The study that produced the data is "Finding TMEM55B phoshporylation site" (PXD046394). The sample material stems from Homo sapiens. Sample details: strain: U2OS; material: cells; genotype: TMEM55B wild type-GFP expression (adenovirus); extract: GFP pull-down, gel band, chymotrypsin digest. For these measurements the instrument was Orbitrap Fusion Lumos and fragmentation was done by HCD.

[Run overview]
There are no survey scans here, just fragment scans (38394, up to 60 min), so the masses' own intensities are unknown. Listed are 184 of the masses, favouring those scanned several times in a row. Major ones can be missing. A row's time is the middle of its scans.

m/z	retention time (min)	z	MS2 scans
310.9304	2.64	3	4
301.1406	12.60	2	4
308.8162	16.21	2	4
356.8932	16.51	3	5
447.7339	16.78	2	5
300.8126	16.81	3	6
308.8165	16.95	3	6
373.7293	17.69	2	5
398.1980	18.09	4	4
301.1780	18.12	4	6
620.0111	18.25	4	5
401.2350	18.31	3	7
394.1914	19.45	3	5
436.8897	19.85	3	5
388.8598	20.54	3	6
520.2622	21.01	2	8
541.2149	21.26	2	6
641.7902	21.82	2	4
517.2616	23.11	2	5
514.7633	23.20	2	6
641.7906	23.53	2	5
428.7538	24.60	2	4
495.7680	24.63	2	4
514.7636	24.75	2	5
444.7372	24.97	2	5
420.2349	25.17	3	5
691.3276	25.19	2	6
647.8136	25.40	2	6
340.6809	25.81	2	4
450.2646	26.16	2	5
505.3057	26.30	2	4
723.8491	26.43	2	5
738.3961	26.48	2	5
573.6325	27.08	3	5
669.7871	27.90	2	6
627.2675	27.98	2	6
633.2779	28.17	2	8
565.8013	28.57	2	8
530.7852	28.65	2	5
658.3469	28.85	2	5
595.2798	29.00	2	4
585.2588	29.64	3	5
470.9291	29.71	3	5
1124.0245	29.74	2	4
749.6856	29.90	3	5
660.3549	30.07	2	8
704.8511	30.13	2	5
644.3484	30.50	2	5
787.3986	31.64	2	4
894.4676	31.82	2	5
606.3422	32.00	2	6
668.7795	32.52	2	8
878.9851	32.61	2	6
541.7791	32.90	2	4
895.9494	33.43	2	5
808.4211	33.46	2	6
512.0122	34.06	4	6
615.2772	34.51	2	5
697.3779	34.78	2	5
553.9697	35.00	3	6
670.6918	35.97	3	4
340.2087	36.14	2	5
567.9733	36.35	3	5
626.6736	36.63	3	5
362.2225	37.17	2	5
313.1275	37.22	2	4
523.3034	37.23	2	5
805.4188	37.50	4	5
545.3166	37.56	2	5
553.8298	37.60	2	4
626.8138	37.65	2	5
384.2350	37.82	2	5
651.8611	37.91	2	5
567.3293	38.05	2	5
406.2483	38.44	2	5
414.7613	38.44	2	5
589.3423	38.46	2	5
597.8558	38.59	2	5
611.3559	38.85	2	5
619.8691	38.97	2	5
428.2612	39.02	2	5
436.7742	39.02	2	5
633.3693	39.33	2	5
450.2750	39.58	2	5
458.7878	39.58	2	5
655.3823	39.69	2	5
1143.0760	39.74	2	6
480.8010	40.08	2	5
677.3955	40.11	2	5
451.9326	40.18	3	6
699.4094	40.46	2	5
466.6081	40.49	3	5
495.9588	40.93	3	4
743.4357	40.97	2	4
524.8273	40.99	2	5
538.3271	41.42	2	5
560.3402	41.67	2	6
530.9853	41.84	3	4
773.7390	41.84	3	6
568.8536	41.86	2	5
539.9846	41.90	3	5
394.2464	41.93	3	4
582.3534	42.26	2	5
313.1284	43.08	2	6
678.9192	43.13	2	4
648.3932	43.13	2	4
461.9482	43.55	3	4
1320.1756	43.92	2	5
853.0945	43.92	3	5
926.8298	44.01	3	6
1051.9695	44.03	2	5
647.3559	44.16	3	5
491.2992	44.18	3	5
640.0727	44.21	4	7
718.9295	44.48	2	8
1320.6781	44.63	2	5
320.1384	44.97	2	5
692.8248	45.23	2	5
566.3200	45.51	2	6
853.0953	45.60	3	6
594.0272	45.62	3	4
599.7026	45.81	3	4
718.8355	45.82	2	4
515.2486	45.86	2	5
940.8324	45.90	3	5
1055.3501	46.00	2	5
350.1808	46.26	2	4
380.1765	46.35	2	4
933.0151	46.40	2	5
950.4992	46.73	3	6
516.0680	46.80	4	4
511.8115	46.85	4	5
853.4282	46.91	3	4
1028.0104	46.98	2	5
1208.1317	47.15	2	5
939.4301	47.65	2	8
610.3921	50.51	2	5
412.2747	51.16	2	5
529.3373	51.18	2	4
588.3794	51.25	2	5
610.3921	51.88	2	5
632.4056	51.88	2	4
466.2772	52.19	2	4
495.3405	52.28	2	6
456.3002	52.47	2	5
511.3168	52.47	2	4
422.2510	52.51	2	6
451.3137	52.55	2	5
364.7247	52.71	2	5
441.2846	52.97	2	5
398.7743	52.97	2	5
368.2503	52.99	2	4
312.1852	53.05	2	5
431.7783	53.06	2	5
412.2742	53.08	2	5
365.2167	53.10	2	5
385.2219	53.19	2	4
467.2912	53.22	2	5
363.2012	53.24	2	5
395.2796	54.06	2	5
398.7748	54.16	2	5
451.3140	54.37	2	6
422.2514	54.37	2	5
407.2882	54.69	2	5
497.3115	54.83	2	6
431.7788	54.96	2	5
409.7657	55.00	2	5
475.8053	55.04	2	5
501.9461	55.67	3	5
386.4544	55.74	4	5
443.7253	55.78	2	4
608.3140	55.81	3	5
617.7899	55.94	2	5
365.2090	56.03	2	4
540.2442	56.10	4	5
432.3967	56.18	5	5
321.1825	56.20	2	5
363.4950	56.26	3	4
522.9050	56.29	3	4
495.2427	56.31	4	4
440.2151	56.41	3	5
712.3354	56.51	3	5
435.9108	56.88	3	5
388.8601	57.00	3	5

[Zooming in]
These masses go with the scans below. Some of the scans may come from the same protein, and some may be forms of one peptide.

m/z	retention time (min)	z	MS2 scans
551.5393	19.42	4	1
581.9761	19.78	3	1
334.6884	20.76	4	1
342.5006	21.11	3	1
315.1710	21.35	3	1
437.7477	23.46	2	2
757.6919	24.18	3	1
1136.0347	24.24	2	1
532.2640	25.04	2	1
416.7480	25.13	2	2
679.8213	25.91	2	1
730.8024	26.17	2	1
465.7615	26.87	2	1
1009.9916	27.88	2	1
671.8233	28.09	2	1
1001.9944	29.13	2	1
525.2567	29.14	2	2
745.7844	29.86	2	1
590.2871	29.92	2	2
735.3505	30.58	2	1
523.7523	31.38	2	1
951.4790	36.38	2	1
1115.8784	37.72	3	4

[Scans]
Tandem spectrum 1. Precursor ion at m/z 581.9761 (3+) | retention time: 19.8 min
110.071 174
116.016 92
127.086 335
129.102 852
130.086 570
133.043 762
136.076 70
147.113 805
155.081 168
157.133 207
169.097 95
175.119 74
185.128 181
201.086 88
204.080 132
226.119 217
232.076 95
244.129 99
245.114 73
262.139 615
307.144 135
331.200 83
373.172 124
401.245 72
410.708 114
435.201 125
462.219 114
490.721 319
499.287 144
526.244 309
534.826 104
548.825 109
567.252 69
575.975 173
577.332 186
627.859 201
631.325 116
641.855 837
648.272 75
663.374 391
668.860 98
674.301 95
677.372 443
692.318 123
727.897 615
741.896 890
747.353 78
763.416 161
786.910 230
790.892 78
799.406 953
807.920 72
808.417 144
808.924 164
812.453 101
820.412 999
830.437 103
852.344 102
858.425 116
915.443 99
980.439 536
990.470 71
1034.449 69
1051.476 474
Fragment annotation: 147.113: y1 | 262.139: y2 | 462.219: y4 | 747.353: y7 | 915.443: y9 | 155.081: b2 | 331.200: b6++ | 499.287: b10++ | 548.825: b11++ | 577.332: b12++ | 641.855: b13++ | 677.372: b14++ | 741.896: b15++ | 799.406: b16++ | 129.102: y1-H2O | 130.086: y1-NH3 | 244.129: y2-H2O | 245.114: y2-NH3 | 373.172: y3-H2O | 786.910: y15-NH3++ | 812.453: b8-NH3 | 668.860: b14-NH3++ | 790.892: b16-NH3++ | 127.086: a2 | 575.975: parent-H2O+++ | 169.097: internal PA | 201.086: internal EA
Putative peptide: GPPRPRPAPAVGEAEDK - almost certain
Likely interfering peptide: IAC[+57.0215]PRPYC[+57.0215]K/2 at m/z 582.79, with 185.128: b2 | 307.144: y2 | 820.412: y6 | 858.425: b7 | 980.439: y7 | 1051.476: y8

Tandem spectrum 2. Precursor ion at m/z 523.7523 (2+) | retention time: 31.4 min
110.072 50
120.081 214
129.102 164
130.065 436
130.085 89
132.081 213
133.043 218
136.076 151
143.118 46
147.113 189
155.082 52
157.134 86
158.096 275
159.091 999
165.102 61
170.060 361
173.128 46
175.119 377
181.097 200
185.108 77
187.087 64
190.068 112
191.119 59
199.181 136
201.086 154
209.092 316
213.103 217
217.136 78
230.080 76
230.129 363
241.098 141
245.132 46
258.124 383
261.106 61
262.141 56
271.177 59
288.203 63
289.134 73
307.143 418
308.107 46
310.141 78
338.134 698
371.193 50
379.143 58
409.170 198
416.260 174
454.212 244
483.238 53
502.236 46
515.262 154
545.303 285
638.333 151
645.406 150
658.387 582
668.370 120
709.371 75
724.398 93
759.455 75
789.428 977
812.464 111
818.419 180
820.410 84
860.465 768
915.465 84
Fragment annotation: 147.113: y1 | 307.143: y2 | 454.212: y3 | 638.333: y5 | 709.371: y6 | 209.092: b2 | 338.134: b3 | 409.170: b4 | 129.102: y1-H2O | 130.085: y1-NH3 | 289.134: y2-H2O | 820.410: y7-H2O | 181.097: a2 | 310.141: a3 | 379.143: internal AFC[+57.0215] | 120.081: imm. F | 133.043: imm. C(cam)
Putative peptide: [-17.0265]-QPEAIAFC[+57.0215]K - almost certain
Likely interfering peptide: WAMLEQIR/2 at m/z 523.78, with 175.119: y1 | 258.124: b2 | 288.203: y2 | 416.260: y3 | 545.303: y4 | 658.387: y5 | 789.428: y6 | 860.465: y7

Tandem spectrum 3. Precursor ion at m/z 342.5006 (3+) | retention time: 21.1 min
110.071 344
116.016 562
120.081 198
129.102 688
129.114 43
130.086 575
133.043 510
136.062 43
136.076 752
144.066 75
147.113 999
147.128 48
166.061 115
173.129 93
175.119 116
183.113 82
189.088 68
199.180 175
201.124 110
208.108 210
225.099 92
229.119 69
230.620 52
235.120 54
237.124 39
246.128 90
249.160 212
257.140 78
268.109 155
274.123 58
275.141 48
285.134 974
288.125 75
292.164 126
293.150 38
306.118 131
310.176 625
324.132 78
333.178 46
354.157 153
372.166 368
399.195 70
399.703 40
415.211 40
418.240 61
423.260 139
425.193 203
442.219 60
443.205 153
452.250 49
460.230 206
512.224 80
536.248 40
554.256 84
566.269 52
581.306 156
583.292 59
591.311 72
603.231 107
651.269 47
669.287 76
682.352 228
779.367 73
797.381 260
Fragment annotation: 147.113: y1 | 310.176: y2 | 423.260: y3 | 583.292: y4 | 285.134: b2 | 372.166: b3 | 443.205: b4 | 603.231: b5 | 129.102: y1-H2O | 130.086: y1-NH3 | 292.164: y2-H2O | 293.150: y2-NH3 | 566.269: y4-NH3 | 354.157: b3-H2O | 425.193: b4-H2O | 257.140: a2 | 415.211: a4 | 225.099: internal HS | 246.128: internal C[+57.0215]L-CO | 274.123: internal C[+57.0215]L | 110.071: imm. H | 120.081: imm. F | 133.043: imm. C(cam) | 136.076: imm. Y
Putative peptide: FHSAC[+57.0215]LYK - almost certain
Likely interfering peptide: LLDTYRDK/3 at m/z 341.85, with 418.240: y3 | 581.306: y4 | 682.352: y5 | 797.381: y6

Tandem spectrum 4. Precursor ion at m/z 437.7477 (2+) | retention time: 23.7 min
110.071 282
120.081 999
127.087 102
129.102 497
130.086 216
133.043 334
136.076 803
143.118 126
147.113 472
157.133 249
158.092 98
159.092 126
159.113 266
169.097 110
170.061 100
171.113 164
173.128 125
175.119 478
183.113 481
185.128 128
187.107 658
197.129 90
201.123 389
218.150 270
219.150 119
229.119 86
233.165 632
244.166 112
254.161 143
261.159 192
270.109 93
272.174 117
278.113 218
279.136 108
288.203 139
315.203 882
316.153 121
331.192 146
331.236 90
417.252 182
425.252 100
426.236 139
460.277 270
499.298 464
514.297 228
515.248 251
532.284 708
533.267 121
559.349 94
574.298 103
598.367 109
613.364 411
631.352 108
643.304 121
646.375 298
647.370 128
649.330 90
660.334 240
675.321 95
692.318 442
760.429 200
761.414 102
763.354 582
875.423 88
Fragment annotation: 147.113: y1 | 218.150: y2 | 331.236: y3 | 460.277: y4 | 559.349: y5 | 646.375: y6 | 229.119: b2 | 316.153: b3 | 129.102: y1-H2O | 130.086: y1-NH3 | 201.123: a2
Putative peptide: EVSVELAK - highly likely

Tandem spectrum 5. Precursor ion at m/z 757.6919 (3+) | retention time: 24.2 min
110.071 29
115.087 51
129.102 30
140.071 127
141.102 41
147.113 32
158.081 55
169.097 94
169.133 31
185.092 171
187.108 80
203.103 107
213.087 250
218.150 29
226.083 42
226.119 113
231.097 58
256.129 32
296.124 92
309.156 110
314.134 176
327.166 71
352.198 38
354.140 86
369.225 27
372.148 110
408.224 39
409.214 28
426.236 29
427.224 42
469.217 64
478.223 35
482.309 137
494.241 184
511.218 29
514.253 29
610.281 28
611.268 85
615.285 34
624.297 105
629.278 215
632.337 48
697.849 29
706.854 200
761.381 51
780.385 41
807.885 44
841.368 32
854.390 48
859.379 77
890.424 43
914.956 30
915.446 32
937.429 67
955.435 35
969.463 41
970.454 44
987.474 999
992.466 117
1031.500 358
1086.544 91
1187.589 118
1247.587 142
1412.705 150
Fragment annotation: 147.113: y1 | 218.150: y2 | 632.337: y5 | 761.381: y6 | 890.424: y7 | 987.474: y8 | 494.241: y8++ | 1086.544: y9 | 1187.589: y10 | 1412.705: y12 | 706.854: y12++ | 807.885: y14++ | 914.956: y16++ | 231.097: b2 | 129.102: y1-H2O | 969.463: y8-H2O | 970.454: y8-NH3 | 697.849: y12-H2O++ | 213.087: b2-H2O | 203.103: a2 | 226.119: internal PQ | 296.124: internal TPD-H2O | 309.156: internal PQT-H2O | 314.134: internal TPD | 327.166: internal PQT | 426.236: internal PQTV | 514.253: internal PDTLS | 629.278: internal PDTLSD
Putative peptide: ETPDTLSDPQTVPEEEREAK - almost certain

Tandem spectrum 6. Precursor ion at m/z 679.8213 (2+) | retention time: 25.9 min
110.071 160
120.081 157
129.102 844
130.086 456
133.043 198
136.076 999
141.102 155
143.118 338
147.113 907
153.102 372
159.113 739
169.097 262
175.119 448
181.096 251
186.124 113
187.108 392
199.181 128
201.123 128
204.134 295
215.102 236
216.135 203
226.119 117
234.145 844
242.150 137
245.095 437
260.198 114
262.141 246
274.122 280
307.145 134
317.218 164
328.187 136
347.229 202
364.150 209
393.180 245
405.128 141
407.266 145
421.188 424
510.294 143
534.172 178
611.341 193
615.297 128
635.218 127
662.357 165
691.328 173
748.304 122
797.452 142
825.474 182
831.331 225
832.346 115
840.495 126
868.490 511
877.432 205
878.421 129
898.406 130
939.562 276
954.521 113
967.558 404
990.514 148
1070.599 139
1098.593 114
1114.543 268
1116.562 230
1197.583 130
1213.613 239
Fragment annotation: 147.113: y1 | 234.145: y2 | 347.229: y3 | 510.294: y4 | 611.341: y5 | 825.474: y7 | 954.521: y8 | 1114.543: y9 | 245.095: b2 | 405.128: b3 | 534.172: b4 | 635.218: b5 | 748.304: b6 | 129.102: y1-H2O | 130.086: y1-NH3 | 216.135: y2-H2O | 1197.583: y10-CH4SO | 181.096: b2-CH4SO | 831.331: b7-H2O | 133.043: imm. C(cam) | 136.076: imm. Y
Putative peptide: PM[+15.9949]C[+57.0215]ETLTYISK - almost certain

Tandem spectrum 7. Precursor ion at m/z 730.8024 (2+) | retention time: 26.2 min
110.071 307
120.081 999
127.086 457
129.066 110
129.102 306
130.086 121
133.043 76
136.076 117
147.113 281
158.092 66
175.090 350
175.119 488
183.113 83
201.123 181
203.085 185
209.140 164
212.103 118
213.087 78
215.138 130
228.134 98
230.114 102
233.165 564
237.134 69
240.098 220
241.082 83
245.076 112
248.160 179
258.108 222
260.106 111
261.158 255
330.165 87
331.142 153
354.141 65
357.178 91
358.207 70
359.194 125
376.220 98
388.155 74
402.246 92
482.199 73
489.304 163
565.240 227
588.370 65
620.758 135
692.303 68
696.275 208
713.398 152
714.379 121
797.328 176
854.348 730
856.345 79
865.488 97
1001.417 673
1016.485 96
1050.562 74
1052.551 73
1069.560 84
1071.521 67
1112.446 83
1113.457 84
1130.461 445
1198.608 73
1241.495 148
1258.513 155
Fragment annotation: 175.119: y1 | 565.240: y4 | 696.275: y5 | 797.328: y6 | 854.348: y7 | 1001.417: y8 | 1130.461: y9 | 1258.513: y10 | 203.085: b2 | 331.142: b3 | 158.092: y1-NH3 | 1112.446: y9-H2O | 1241.495: y10-NH3 | 620.758: y10-H2O++ | 175.090: a2 | 230.114: internal QE-CO | 240.098: internal QE-H2O | 258.108: internal QE | 260.106: internal MQ | 120.081: imm. F | 133.043: imm. C(cam) | 1113.457: y9-H2O M+1
Putative peptide: AMQEFGTMC[+57.0215]TER - almost certain

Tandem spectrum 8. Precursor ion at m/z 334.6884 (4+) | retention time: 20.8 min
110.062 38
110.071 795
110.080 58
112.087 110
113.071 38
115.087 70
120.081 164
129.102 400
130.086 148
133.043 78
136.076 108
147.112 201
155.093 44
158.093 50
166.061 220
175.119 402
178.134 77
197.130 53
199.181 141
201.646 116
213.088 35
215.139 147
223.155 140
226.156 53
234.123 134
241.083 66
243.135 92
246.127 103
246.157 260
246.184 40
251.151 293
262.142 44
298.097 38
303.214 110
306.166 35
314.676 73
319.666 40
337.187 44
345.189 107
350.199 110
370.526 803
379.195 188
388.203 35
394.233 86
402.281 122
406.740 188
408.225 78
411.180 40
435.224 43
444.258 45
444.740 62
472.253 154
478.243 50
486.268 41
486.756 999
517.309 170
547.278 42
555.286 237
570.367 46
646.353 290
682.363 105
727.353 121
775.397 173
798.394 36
Fragment annotation: 175.119: y1 | 246.157: y2 | 472.253: y4 | 314.676: y5++ | 350.199: y6++ | 406.740: y7++ | 486.756: y8++ | 555.286: y9++ | 370.526: y9+++ | 408.225: y10+++ | 158.093: y1-NH3 | 306.166: y5-NH3++ | 682.363: y6-NH3 | 478.243: y8-NH3++ | 199.181: a2 | 223.155: internal LH-CO | 251.151: internal LH | 298.097: internal HC[+57.0215] | 411.180: internal LHC[+57.0215] | 110.071: imm. H | 112.087: imm. R-NH3 | 133.043: imm. C(cam)
Putative peptide: ILHC[+57.0215]LARPEAR - almost certain

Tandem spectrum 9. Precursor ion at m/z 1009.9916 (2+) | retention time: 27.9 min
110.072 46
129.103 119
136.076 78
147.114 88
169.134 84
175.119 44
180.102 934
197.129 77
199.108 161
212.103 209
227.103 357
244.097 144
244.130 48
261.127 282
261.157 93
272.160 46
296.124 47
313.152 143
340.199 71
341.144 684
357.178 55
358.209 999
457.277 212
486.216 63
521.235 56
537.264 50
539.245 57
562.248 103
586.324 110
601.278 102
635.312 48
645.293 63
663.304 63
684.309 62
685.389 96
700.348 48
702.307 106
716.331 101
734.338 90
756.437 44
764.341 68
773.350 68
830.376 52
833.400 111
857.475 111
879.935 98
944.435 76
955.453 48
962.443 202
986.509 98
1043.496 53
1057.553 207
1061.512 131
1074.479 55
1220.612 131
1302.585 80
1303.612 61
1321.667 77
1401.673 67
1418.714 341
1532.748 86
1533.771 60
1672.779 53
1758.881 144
Fragment annotation: 147.114: y1 | 261.157: y2 | 358.209: y3 | 457.277: y4 | 586.324: y5 | 685.389: y6 | 756.437: y7 | 857.475: y8 | 986.509: y9 | 1057.553: y10 | 1220.612: y11 | 1321.667: y12 | 1418.714: y13 | 1532.748: y14 | 1758.881: y16 | 879.935: y16++ | 261.127: b2 | 962.443: b8 | 129.103: y1-H2O | 244.130: y2-NH3 | 340.199: y3-H2O | 1401.673: y13-NH3 | 197.129: b2-CH4SO | 537.264: b5-CH4SO | 944.435: b8-H2O | 199.108: internal PT | 212.103: internal NP | 227.103: internal PE | 272.160: internal TAV | 313.152: internal NPT | 341.144: internal PEN | 539.245: internal PENPT | 562.248: internal PTYAE | 663.304: internal PTYAET | 702.307: internal PENPTY | 136.076: imm. Y
Putative peptide: LM[+15.9949]PENPTYAETAVEVPNK - almost certain

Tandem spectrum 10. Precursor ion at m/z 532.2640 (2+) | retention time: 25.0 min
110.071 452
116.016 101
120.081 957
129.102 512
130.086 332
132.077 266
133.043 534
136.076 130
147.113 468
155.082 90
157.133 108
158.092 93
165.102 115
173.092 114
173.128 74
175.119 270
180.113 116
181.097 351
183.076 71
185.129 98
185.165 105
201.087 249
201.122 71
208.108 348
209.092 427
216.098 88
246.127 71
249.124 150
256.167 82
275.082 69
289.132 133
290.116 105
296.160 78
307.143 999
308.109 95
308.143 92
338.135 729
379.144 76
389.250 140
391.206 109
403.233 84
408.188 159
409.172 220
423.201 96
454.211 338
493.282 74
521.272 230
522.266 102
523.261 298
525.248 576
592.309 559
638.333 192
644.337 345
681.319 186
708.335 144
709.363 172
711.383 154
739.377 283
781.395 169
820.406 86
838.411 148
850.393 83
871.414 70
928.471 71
Compared with scan 2, the neutral mass is about 17.02 Da heavier. The peaks in common include scan 2's y1, y2, y3, y5 and y6.
Fragment annotation: 147.113: y1 | 307.143: y2 | 454.211: y3 | 525.248: y4 | 638.333: y5 | 709.363: y6 | 838.411: y7 | 129.102: y1-H2O | 130.086: y1-NH3 | 289.132: y2-H2O | 290.116: y2-NH3 | 820.406: y7-H2O | 208.108: b2-H2O | 209.092: b2-NH3 | 338.135: b3-NH3 | 408.188: b4-H2O | 409.172: b4-NH3 | 521.272: b5-H2O | 592.309: b6-H2O | 739.377: b7-H2O | 523.261: parent-H2O++ | 157.133: internal AI-CO | 173.092: internal EA-CO | 183.076: internal EA-H2O | 185.129: internal AI | 201.087: internal EA | 256.167: internal AIA | 379.144: internal AFC[+57.0215] | 403.233: internal AIAF | 120.081: imm. F | 133.043: imm. C(cam)
Putative peptide: QPEAIAFC[+57.0215]K - almost certain

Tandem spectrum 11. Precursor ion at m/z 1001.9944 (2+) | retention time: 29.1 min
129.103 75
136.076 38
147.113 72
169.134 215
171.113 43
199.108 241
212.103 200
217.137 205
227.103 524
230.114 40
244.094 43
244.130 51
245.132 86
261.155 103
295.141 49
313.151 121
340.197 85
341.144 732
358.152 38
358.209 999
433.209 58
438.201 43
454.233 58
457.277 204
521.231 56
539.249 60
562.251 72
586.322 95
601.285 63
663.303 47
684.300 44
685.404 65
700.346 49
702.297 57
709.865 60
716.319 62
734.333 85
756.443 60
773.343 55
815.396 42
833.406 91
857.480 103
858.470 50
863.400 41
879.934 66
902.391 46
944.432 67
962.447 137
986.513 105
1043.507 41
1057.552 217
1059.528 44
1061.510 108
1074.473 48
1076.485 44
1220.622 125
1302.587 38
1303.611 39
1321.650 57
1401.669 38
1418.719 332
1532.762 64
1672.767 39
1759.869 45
Relative to scan 9, the neutral mass is about 15.99 Da lighter. Shared peaks include that scan's y8, y9, y10, y11, y12, y13, y14 and y16++. Moved by the same mass: scan 9's b2 to 245.132.
Fragment annotation: 147.113: y1 | 261.155: y2 | 358.209: y3 | 457.277: y4 | 586.322: y5 | 857.480: y8 | 986.513: y9 | 1057.552: y10 | 1220.622: y11 | 1321.650: y12 | 1418.719: y13 | 709.865: y13++ | 1532.762: y14 | 879.934: y16++ | 245.132: b2 | 129.103: y1-H2O | 244.130: y2-NH3 | 340.197: y3-H2O | 217.137: a2 | 171.113: internal AV | 199.108: internal PT | 212.103: internal NP | 227.103: internal PE | 244.094: internal EN | 295.141: internal NPT-H2O | 313.151: internal NPT | 341.144: internal PEN | 433.209: internal PTYA | 438.201: internal PENP | 539.249: internal PENPT | 562.251: internal PTYAE | 663.303: internal PTYAET | 136.076: imm. Y
Putative peptide: LMPENPTYAETAVEVPNK - almost certain

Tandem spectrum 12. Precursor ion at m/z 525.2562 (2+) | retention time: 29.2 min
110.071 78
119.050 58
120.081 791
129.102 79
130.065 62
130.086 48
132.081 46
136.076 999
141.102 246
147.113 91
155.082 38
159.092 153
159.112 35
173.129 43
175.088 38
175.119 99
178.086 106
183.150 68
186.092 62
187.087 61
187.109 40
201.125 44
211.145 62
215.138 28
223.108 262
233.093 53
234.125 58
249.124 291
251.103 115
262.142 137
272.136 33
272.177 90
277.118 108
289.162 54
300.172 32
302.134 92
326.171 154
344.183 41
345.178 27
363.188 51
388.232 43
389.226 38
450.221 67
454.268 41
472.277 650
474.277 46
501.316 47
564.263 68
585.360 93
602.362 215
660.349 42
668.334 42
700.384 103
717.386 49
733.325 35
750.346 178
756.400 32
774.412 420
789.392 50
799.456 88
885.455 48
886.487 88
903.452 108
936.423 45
Fragment annotation: 147.113: y1 | 363.188: y3 | 450.221: y4 | 564.263: y5 | 750.346: y6 | 936.423: y7 | 300.172: b2 | 129.102: y1-H2O | 130.086: y1-NH3 | 345.178: y3-H2O | 272.177: a2 | 159.092: imm. W
Putative peptide: LWWNSSEK - highly likely
Likely interfering peptide: FEGDTLVNR/2 at m/z 525.76, with 175.119: y1 | 277.118: b2 | 289.162: y2 | 388.232: y3 | 501.316: y4 | 602.362: y5 | 717.386: y6 | 774.412: y7 | 903.452: y8

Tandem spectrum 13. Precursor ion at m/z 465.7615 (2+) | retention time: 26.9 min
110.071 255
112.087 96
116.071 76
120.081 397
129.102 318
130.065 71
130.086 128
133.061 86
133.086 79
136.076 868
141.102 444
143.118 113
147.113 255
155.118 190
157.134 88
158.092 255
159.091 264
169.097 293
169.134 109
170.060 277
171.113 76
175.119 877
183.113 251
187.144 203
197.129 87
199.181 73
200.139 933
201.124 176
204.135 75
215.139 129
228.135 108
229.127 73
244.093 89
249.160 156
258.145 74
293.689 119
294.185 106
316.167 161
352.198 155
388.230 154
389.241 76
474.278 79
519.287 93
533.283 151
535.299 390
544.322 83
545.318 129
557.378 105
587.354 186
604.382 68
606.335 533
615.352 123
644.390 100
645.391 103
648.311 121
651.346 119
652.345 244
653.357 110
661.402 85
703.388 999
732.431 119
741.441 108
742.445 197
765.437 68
Fragment annotation: 175.119: y1 | 388.230: y3 | 535.299: y4 | 606.335: y5 | 703.388: y6 | 352.198: y6++ | 228.135: b2 | 158.092: y1-NH3 | 200.139: a2 | 316.167: internal PAF | 112.087: imm. R-NH3 | 120.081: imm. F
Putative peptide: NLPAFVNR - almost certain

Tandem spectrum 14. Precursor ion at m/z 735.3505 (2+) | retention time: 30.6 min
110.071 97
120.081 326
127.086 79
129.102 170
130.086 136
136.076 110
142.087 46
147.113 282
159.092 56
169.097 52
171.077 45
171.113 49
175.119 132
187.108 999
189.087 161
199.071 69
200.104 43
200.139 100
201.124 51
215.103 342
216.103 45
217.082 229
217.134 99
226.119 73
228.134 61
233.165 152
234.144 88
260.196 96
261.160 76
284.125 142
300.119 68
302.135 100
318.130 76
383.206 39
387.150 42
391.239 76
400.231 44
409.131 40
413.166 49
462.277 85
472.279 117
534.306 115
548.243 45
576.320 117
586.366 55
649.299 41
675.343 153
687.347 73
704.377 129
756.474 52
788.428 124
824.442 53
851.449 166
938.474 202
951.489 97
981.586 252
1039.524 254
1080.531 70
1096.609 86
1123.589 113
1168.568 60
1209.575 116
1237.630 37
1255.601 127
Fragment annotation: 147.113: y1 | 260.196: y2 | 391.239: y3 | 462.277: y4 | 576.320: y5 | 704.377: y6 | 851.449: y7 | 938.474: y8 | 1039.524: y9 | 1168.568: y10 | 1255.601: y11 | 215.103: b2 | 302.135: b3 | 129.102: y1-H2O | 130.086: y1-NH3 | 687.347: y6-NH3 | 284.125: b3-H2O | 413.166: b4-H2O | 187.108: a2 | 171.077: internal TS-H2O | 189.087: internal TS | 199.071: internal SE-H2O | 217.082: internal SE | 300.119: internal SET-H2O | 318.130: internal SET | 120.081: imm. F
Putative peptide: DVSETSFQNAMLK - almost certain

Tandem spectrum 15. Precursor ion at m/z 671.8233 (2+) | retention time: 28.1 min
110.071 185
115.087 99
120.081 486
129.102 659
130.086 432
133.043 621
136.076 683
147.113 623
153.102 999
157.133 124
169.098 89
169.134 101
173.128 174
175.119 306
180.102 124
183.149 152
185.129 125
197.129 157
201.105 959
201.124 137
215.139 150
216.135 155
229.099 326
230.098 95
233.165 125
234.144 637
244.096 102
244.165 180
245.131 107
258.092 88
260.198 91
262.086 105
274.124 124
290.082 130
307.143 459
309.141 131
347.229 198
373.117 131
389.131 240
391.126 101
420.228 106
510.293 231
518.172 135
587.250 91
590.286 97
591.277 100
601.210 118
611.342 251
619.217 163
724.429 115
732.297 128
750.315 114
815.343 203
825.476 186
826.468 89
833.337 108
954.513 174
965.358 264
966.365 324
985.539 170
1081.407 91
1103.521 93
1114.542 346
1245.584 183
Compared with scan 6, the neutral mass is about 16.00 Da lighter. Shared peaks include that scan's y1, y2, y3, y4, y5, y7, y8 and y9. Moved by the same mass: that scan's b2 to 229.099, b3 to 389.131, b4 to 518.172, b5 to 619.217, b6 to 732.297.
Fragment annotation: 147.113: y1 | 234.144: y2 | 347.229: y3 | 510.293: y4 | 611.342: y5 | 724.429: y6 | 825.476: y7 | 954.513: y8 | 1114.542: y9 | 1245.584: y10 | 229.099: b2 | 389.131: b3 | 518.172: b4 | 619.217: b5 | 732.297: b6 | 129.102: y1-H2O | 130.086: y1-NH3 | 216.135: y2-H2O | 601.210: b5-H2O | 815.343: b7-H2O | 201.105: a2 | 173.128: internal IS-CO | 197.129: internal TL-H2O | 201.124: internal IS | 215.139: internal TL | 262.086: internal C[+57.0215]E-CO | 290.082: internal C[+57.0215]E | 373.117: internal C[+57.0215]ET-H2O | 391.126: internal C[+57.0215]ET | 133.043: imm. C(cam) | 136.076: imm. Y
Putative peptide: PMC[+57.0215]ETLTYISK - almost certain

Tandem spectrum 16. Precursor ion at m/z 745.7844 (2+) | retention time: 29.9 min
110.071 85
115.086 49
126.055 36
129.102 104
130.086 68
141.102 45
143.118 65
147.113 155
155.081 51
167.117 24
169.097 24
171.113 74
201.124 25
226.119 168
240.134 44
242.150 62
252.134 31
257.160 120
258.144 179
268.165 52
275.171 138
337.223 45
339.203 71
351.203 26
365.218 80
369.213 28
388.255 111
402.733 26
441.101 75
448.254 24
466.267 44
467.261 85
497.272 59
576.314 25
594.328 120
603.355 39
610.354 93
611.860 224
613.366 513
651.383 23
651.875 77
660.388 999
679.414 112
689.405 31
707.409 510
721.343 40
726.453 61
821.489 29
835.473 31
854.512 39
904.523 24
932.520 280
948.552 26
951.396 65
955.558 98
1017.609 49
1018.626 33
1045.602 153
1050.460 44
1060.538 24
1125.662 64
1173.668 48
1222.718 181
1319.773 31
Fragment annotation: -
Putative peptide: unassigned

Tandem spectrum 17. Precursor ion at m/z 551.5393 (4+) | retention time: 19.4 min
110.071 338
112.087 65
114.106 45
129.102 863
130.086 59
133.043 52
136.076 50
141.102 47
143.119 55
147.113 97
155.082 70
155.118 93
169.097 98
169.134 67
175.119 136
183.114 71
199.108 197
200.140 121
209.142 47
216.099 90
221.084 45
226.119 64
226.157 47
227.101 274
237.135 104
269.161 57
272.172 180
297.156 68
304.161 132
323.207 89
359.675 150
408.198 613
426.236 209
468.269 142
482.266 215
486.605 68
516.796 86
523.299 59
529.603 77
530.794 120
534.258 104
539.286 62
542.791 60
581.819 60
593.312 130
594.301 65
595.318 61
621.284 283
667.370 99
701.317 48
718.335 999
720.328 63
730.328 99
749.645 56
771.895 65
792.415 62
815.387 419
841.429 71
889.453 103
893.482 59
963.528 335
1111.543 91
Fragment annotation: 175.119: y1 | 304.161: y2 | 534.258: y4 | 621.284: y5 | 718.335: y6 | 359.675: y6++ | 815.387: y7 | 408.198: y7++ | 1111.543: y11 | 792.415: y15++ | 889.453: y17++ | 593.312: y17+++ | 200.140: b2 | 426.236: b4 | 701.317: y6-NH3 | 183.114: b2-NH3 | 141.102: internal AP-CO | 155.082: internal PG | 169.097: internal AP | 199.108: internal PE-CO | 226.119: internal PGA | 226.157: internal PK | 227.101: internal PE | 297.156: internal PGAA | 323.207: internal PPK | 539.286: internal PPKTD | 112.087: imm. R-NH3
Putative peptide: KAPEPPKTDKPGAAPPSTEER - almost certain

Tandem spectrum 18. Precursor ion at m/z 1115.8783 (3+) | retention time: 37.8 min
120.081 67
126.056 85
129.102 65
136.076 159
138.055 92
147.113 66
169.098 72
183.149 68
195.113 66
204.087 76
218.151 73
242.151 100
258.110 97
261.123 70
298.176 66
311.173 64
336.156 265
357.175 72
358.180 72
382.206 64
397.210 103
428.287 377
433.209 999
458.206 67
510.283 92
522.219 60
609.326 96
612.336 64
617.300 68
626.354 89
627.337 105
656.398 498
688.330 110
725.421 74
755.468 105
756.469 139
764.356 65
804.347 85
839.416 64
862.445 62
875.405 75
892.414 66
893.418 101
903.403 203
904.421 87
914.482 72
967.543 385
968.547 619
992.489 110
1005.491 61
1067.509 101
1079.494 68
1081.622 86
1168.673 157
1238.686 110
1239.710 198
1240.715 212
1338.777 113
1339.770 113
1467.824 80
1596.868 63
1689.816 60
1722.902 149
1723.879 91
Fragment annotation: -
Putative peptide: no peptide assigned

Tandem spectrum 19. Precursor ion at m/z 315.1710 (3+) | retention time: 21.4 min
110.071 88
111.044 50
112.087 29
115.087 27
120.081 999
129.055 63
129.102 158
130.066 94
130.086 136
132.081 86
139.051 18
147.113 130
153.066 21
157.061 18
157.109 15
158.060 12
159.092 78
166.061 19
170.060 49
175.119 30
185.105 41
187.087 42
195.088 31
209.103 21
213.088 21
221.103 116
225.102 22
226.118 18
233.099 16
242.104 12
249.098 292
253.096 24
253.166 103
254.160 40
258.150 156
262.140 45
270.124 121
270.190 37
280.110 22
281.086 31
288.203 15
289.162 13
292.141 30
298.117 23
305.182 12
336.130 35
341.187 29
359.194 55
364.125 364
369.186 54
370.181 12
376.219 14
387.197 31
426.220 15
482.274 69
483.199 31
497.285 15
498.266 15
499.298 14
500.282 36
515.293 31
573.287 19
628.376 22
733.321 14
Fragment annotation: 147.113: y1 | 262.140: y2 | 359.194: y3 | 515.293: y4 | 258.150: y4++ | 628.376: y5 | 129.102: y1-H2O | 130.086: y1-NH3 | 497.285: y4-H2O | 498.266: y4-NH3 | 298.117: b2-H2O | 112.087: imm. R-NH3 | 159.092: imm. W
Putative peptide: EWIRPDK - almost certain

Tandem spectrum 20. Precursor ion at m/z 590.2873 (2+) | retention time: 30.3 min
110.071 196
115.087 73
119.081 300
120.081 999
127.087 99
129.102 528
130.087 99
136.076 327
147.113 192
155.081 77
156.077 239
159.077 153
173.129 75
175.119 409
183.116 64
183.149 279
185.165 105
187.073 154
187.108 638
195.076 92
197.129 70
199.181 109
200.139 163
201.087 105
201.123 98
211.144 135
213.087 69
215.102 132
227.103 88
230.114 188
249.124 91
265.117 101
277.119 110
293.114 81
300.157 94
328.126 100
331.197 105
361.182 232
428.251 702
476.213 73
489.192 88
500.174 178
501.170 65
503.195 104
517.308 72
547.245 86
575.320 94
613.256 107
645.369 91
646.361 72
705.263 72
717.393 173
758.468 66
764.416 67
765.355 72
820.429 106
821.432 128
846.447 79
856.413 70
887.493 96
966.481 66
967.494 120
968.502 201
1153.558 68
Fragment annotation: 147.113: y1 | 331.197: y3 | 428.251: y4 | 575.320: y5 | 646.361: y6 | 717.393: y7 | 846.447: y8 | 187.073: b2 | 129.102: y1-H2O | 130.087: y1-NH3 | 159.077: a2 | 120.081: imm. F
Putative peptide: DAFEAAFPPSK - almost certain

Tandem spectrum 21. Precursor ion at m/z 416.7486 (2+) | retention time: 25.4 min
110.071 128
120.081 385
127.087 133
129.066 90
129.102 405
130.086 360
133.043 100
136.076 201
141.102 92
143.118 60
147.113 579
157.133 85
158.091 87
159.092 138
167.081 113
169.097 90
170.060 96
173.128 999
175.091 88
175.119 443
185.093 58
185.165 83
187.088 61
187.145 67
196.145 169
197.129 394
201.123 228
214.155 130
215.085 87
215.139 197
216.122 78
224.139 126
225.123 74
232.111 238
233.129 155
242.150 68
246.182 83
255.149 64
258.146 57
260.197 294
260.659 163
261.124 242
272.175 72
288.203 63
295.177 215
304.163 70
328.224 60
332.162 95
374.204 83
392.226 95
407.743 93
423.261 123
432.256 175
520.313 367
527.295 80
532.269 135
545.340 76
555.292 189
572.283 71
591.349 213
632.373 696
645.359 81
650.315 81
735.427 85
Fragment annotation: 147.113: y1 | 260.197: y2 | 423.261: y3 | 520.313: y4 | 260.659: y4++ | 591.349: y5 | 242.150: b2 | 129.102: y1-H2O | 130.086: y1-NH3 | 224.139: b2-H2O | 225.123: b2-NH3 | 295.177: b3-H2O | 392.226: b4-H2O | 555.292: b5-H2O | 214.155: a2 | 407.743: parent-H2O++ | 332.162: internal APY | 374.204: internal PYL | 136.076: imm. Y
Putative peptide: QLAPYLK - almost certain

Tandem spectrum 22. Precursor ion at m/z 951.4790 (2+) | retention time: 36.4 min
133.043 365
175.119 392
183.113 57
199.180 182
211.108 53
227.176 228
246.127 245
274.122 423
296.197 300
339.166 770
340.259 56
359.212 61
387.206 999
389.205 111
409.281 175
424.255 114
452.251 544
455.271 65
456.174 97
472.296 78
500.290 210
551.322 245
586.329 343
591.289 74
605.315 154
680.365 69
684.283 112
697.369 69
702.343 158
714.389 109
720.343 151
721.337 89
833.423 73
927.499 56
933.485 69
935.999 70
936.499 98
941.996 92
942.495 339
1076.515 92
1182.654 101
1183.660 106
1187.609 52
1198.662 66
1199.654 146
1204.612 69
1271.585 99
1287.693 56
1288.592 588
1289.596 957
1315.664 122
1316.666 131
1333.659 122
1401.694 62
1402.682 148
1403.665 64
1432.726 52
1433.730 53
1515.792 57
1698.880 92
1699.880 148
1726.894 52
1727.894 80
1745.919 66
Fragment annotation: 605.315: y5 | 720.343: y6 | 833.423: y7 | 1076.515: y9 | 1288.592: y11 | 227.176: b2 | 387.206: b3 | 500.290: b4 | 199.180: a2 | 359.212: a3 | 472.296: a4 | 456.174: internal PDNE | 684.283: internal PDNELD | 133.043: imm. C(cam) | 1289.596: y11 M+1
Putative peptide: LLC[+57.0215]LLPDNELDSLEEK via the M+1 peak - highly likely

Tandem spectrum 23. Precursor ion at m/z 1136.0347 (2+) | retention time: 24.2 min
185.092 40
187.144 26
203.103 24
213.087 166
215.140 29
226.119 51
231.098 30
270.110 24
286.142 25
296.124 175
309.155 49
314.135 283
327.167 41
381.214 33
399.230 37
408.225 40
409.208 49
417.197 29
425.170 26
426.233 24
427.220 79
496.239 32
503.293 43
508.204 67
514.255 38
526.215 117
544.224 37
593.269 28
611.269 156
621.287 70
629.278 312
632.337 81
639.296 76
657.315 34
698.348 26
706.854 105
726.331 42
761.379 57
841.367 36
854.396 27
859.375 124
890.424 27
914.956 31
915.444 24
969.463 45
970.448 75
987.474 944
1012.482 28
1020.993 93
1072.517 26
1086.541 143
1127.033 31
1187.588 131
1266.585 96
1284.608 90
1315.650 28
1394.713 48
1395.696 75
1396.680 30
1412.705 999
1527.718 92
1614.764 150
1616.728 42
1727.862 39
The same neutral mass as scan 5, at another charge and at about the same time. Recurring here: scan 5's y6, y7, y8, y9, y10, y12, y12++ and y16++.
Fragment annotation: 503.293: y4 | 632.337: y5 | 761.379: y6 | 890.424: y7 | 987.474: y8 | 1086.541: y9 | 1187.588: y10 | 1315.650: y11 | 1412.705: y12 | 706.854: y12++ | 1527.718: y13 | 1614.764: y14 | 1727.862: y15 | 914.956: y16++ | 1020.993: y18++ | 231.098: b2 | 544.224: b5 | 657.315: b6 | 859.375: b8 | 1284.608: b12 | 969.463: y8-H2O | 970.448: y8-NH3 | 1394.713: y12-H2O | 1395.696: y12-NH3 | 698.348: y12-NH3++ | 1012.482: y18-NH3++ | 213.087: b2-H2O | 425.170: b4-H2O | 526.215: b5-H2O | 639.296: b6-H2O | 726.331: b7-H2O | 841.367: b8-H2O | 1266.585: b12-H2O | 203.103: a2 | 1127.033: parent-H2O++ | 187.144: internal TL-CO | 215.140: internal TL | 226.119: internal PQ | 296.124: internal TPD-H2O | 309.155: internal PQT-H2O | 314.135: internal TPD | 327.167: internal PQT | 417.197: internal DTLS | 426.233: internal PQTV | 427.220: internal PDTL | 514.255: internal PDTLS | 629.278: internal PDTLSD
Putative peptide: ETPDTLSDPQTVPEEEREAK - almost certain

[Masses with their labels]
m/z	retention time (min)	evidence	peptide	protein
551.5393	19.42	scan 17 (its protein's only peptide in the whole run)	KAPEPPKTDKPGAAPPSTEER	MED12 (rests on one peptide)
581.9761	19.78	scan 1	GPPRPRPAPAVGEAEDK	YBX3
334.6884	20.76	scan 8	ILHC[+57.0215]LARPEAR	TTI2
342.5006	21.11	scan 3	FHSAC[+57.0215]LYK	LTN1
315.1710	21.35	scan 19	EWIRPDK	DMAC2
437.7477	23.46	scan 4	EVSVELAK	TELO2
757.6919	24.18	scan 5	ETPDTLSDPQTVPEEEREAK	LTN1
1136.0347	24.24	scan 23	ETPDTLSDPQTVPEEEREAK	LTN1
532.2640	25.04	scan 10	QPEAIAFC[+57.0215]K	LTN1
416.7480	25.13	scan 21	QLAPYLK	LTN1
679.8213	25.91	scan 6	PM[+15.9949]C[+57.0215]ETLTYISK	LTN1
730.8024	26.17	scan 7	AMQEFGTMC[+57.0215]TER	LTN1
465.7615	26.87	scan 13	NLPAFVNR	TTI2
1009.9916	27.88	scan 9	LM[+15.9949]PENPTYAETAVEVPNK	LTN1
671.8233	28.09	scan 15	PMC[+57.0215]ETLTYISK	LTN1
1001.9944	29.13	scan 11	LMPENPTYAETAVEVPNK	LTN1
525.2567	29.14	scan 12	LWWNSSEK	LTN1
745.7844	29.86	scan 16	not assigned	-
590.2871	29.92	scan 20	DAFEAAFPPSK	LTN1
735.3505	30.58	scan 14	DVSETSFQNAMLK	LTN1
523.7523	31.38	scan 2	[-17.0265]-QPEAIAFC[+57.0215]K	LTN1
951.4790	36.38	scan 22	LLC[+57.0215]LLPDNELDSLEEK via the M+1 peak	LTN1
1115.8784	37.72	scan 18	not assigned	-

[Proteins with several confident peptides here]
- Scans 2, 3, 5, 6, 7, 9, 10, 11, 12, 14, 15, 20, 21, 22 and 23: 11 peptides of E3 ubiquitin-protein ligase listerin (LTN1, O94822). These scans cover residues 83-94, 139-145, 168-187, 201-220, 235-250, 1332-1355, 1519-1536, 1581-1588 and 1741-1748 of its 1766 residues.
- Scans 8 and 13: 2 peptides of TELO2-interacting protein 2 (TTI2, Q6NXR4). These scans cover residues 33-43 and 365-372 of its 508 residues.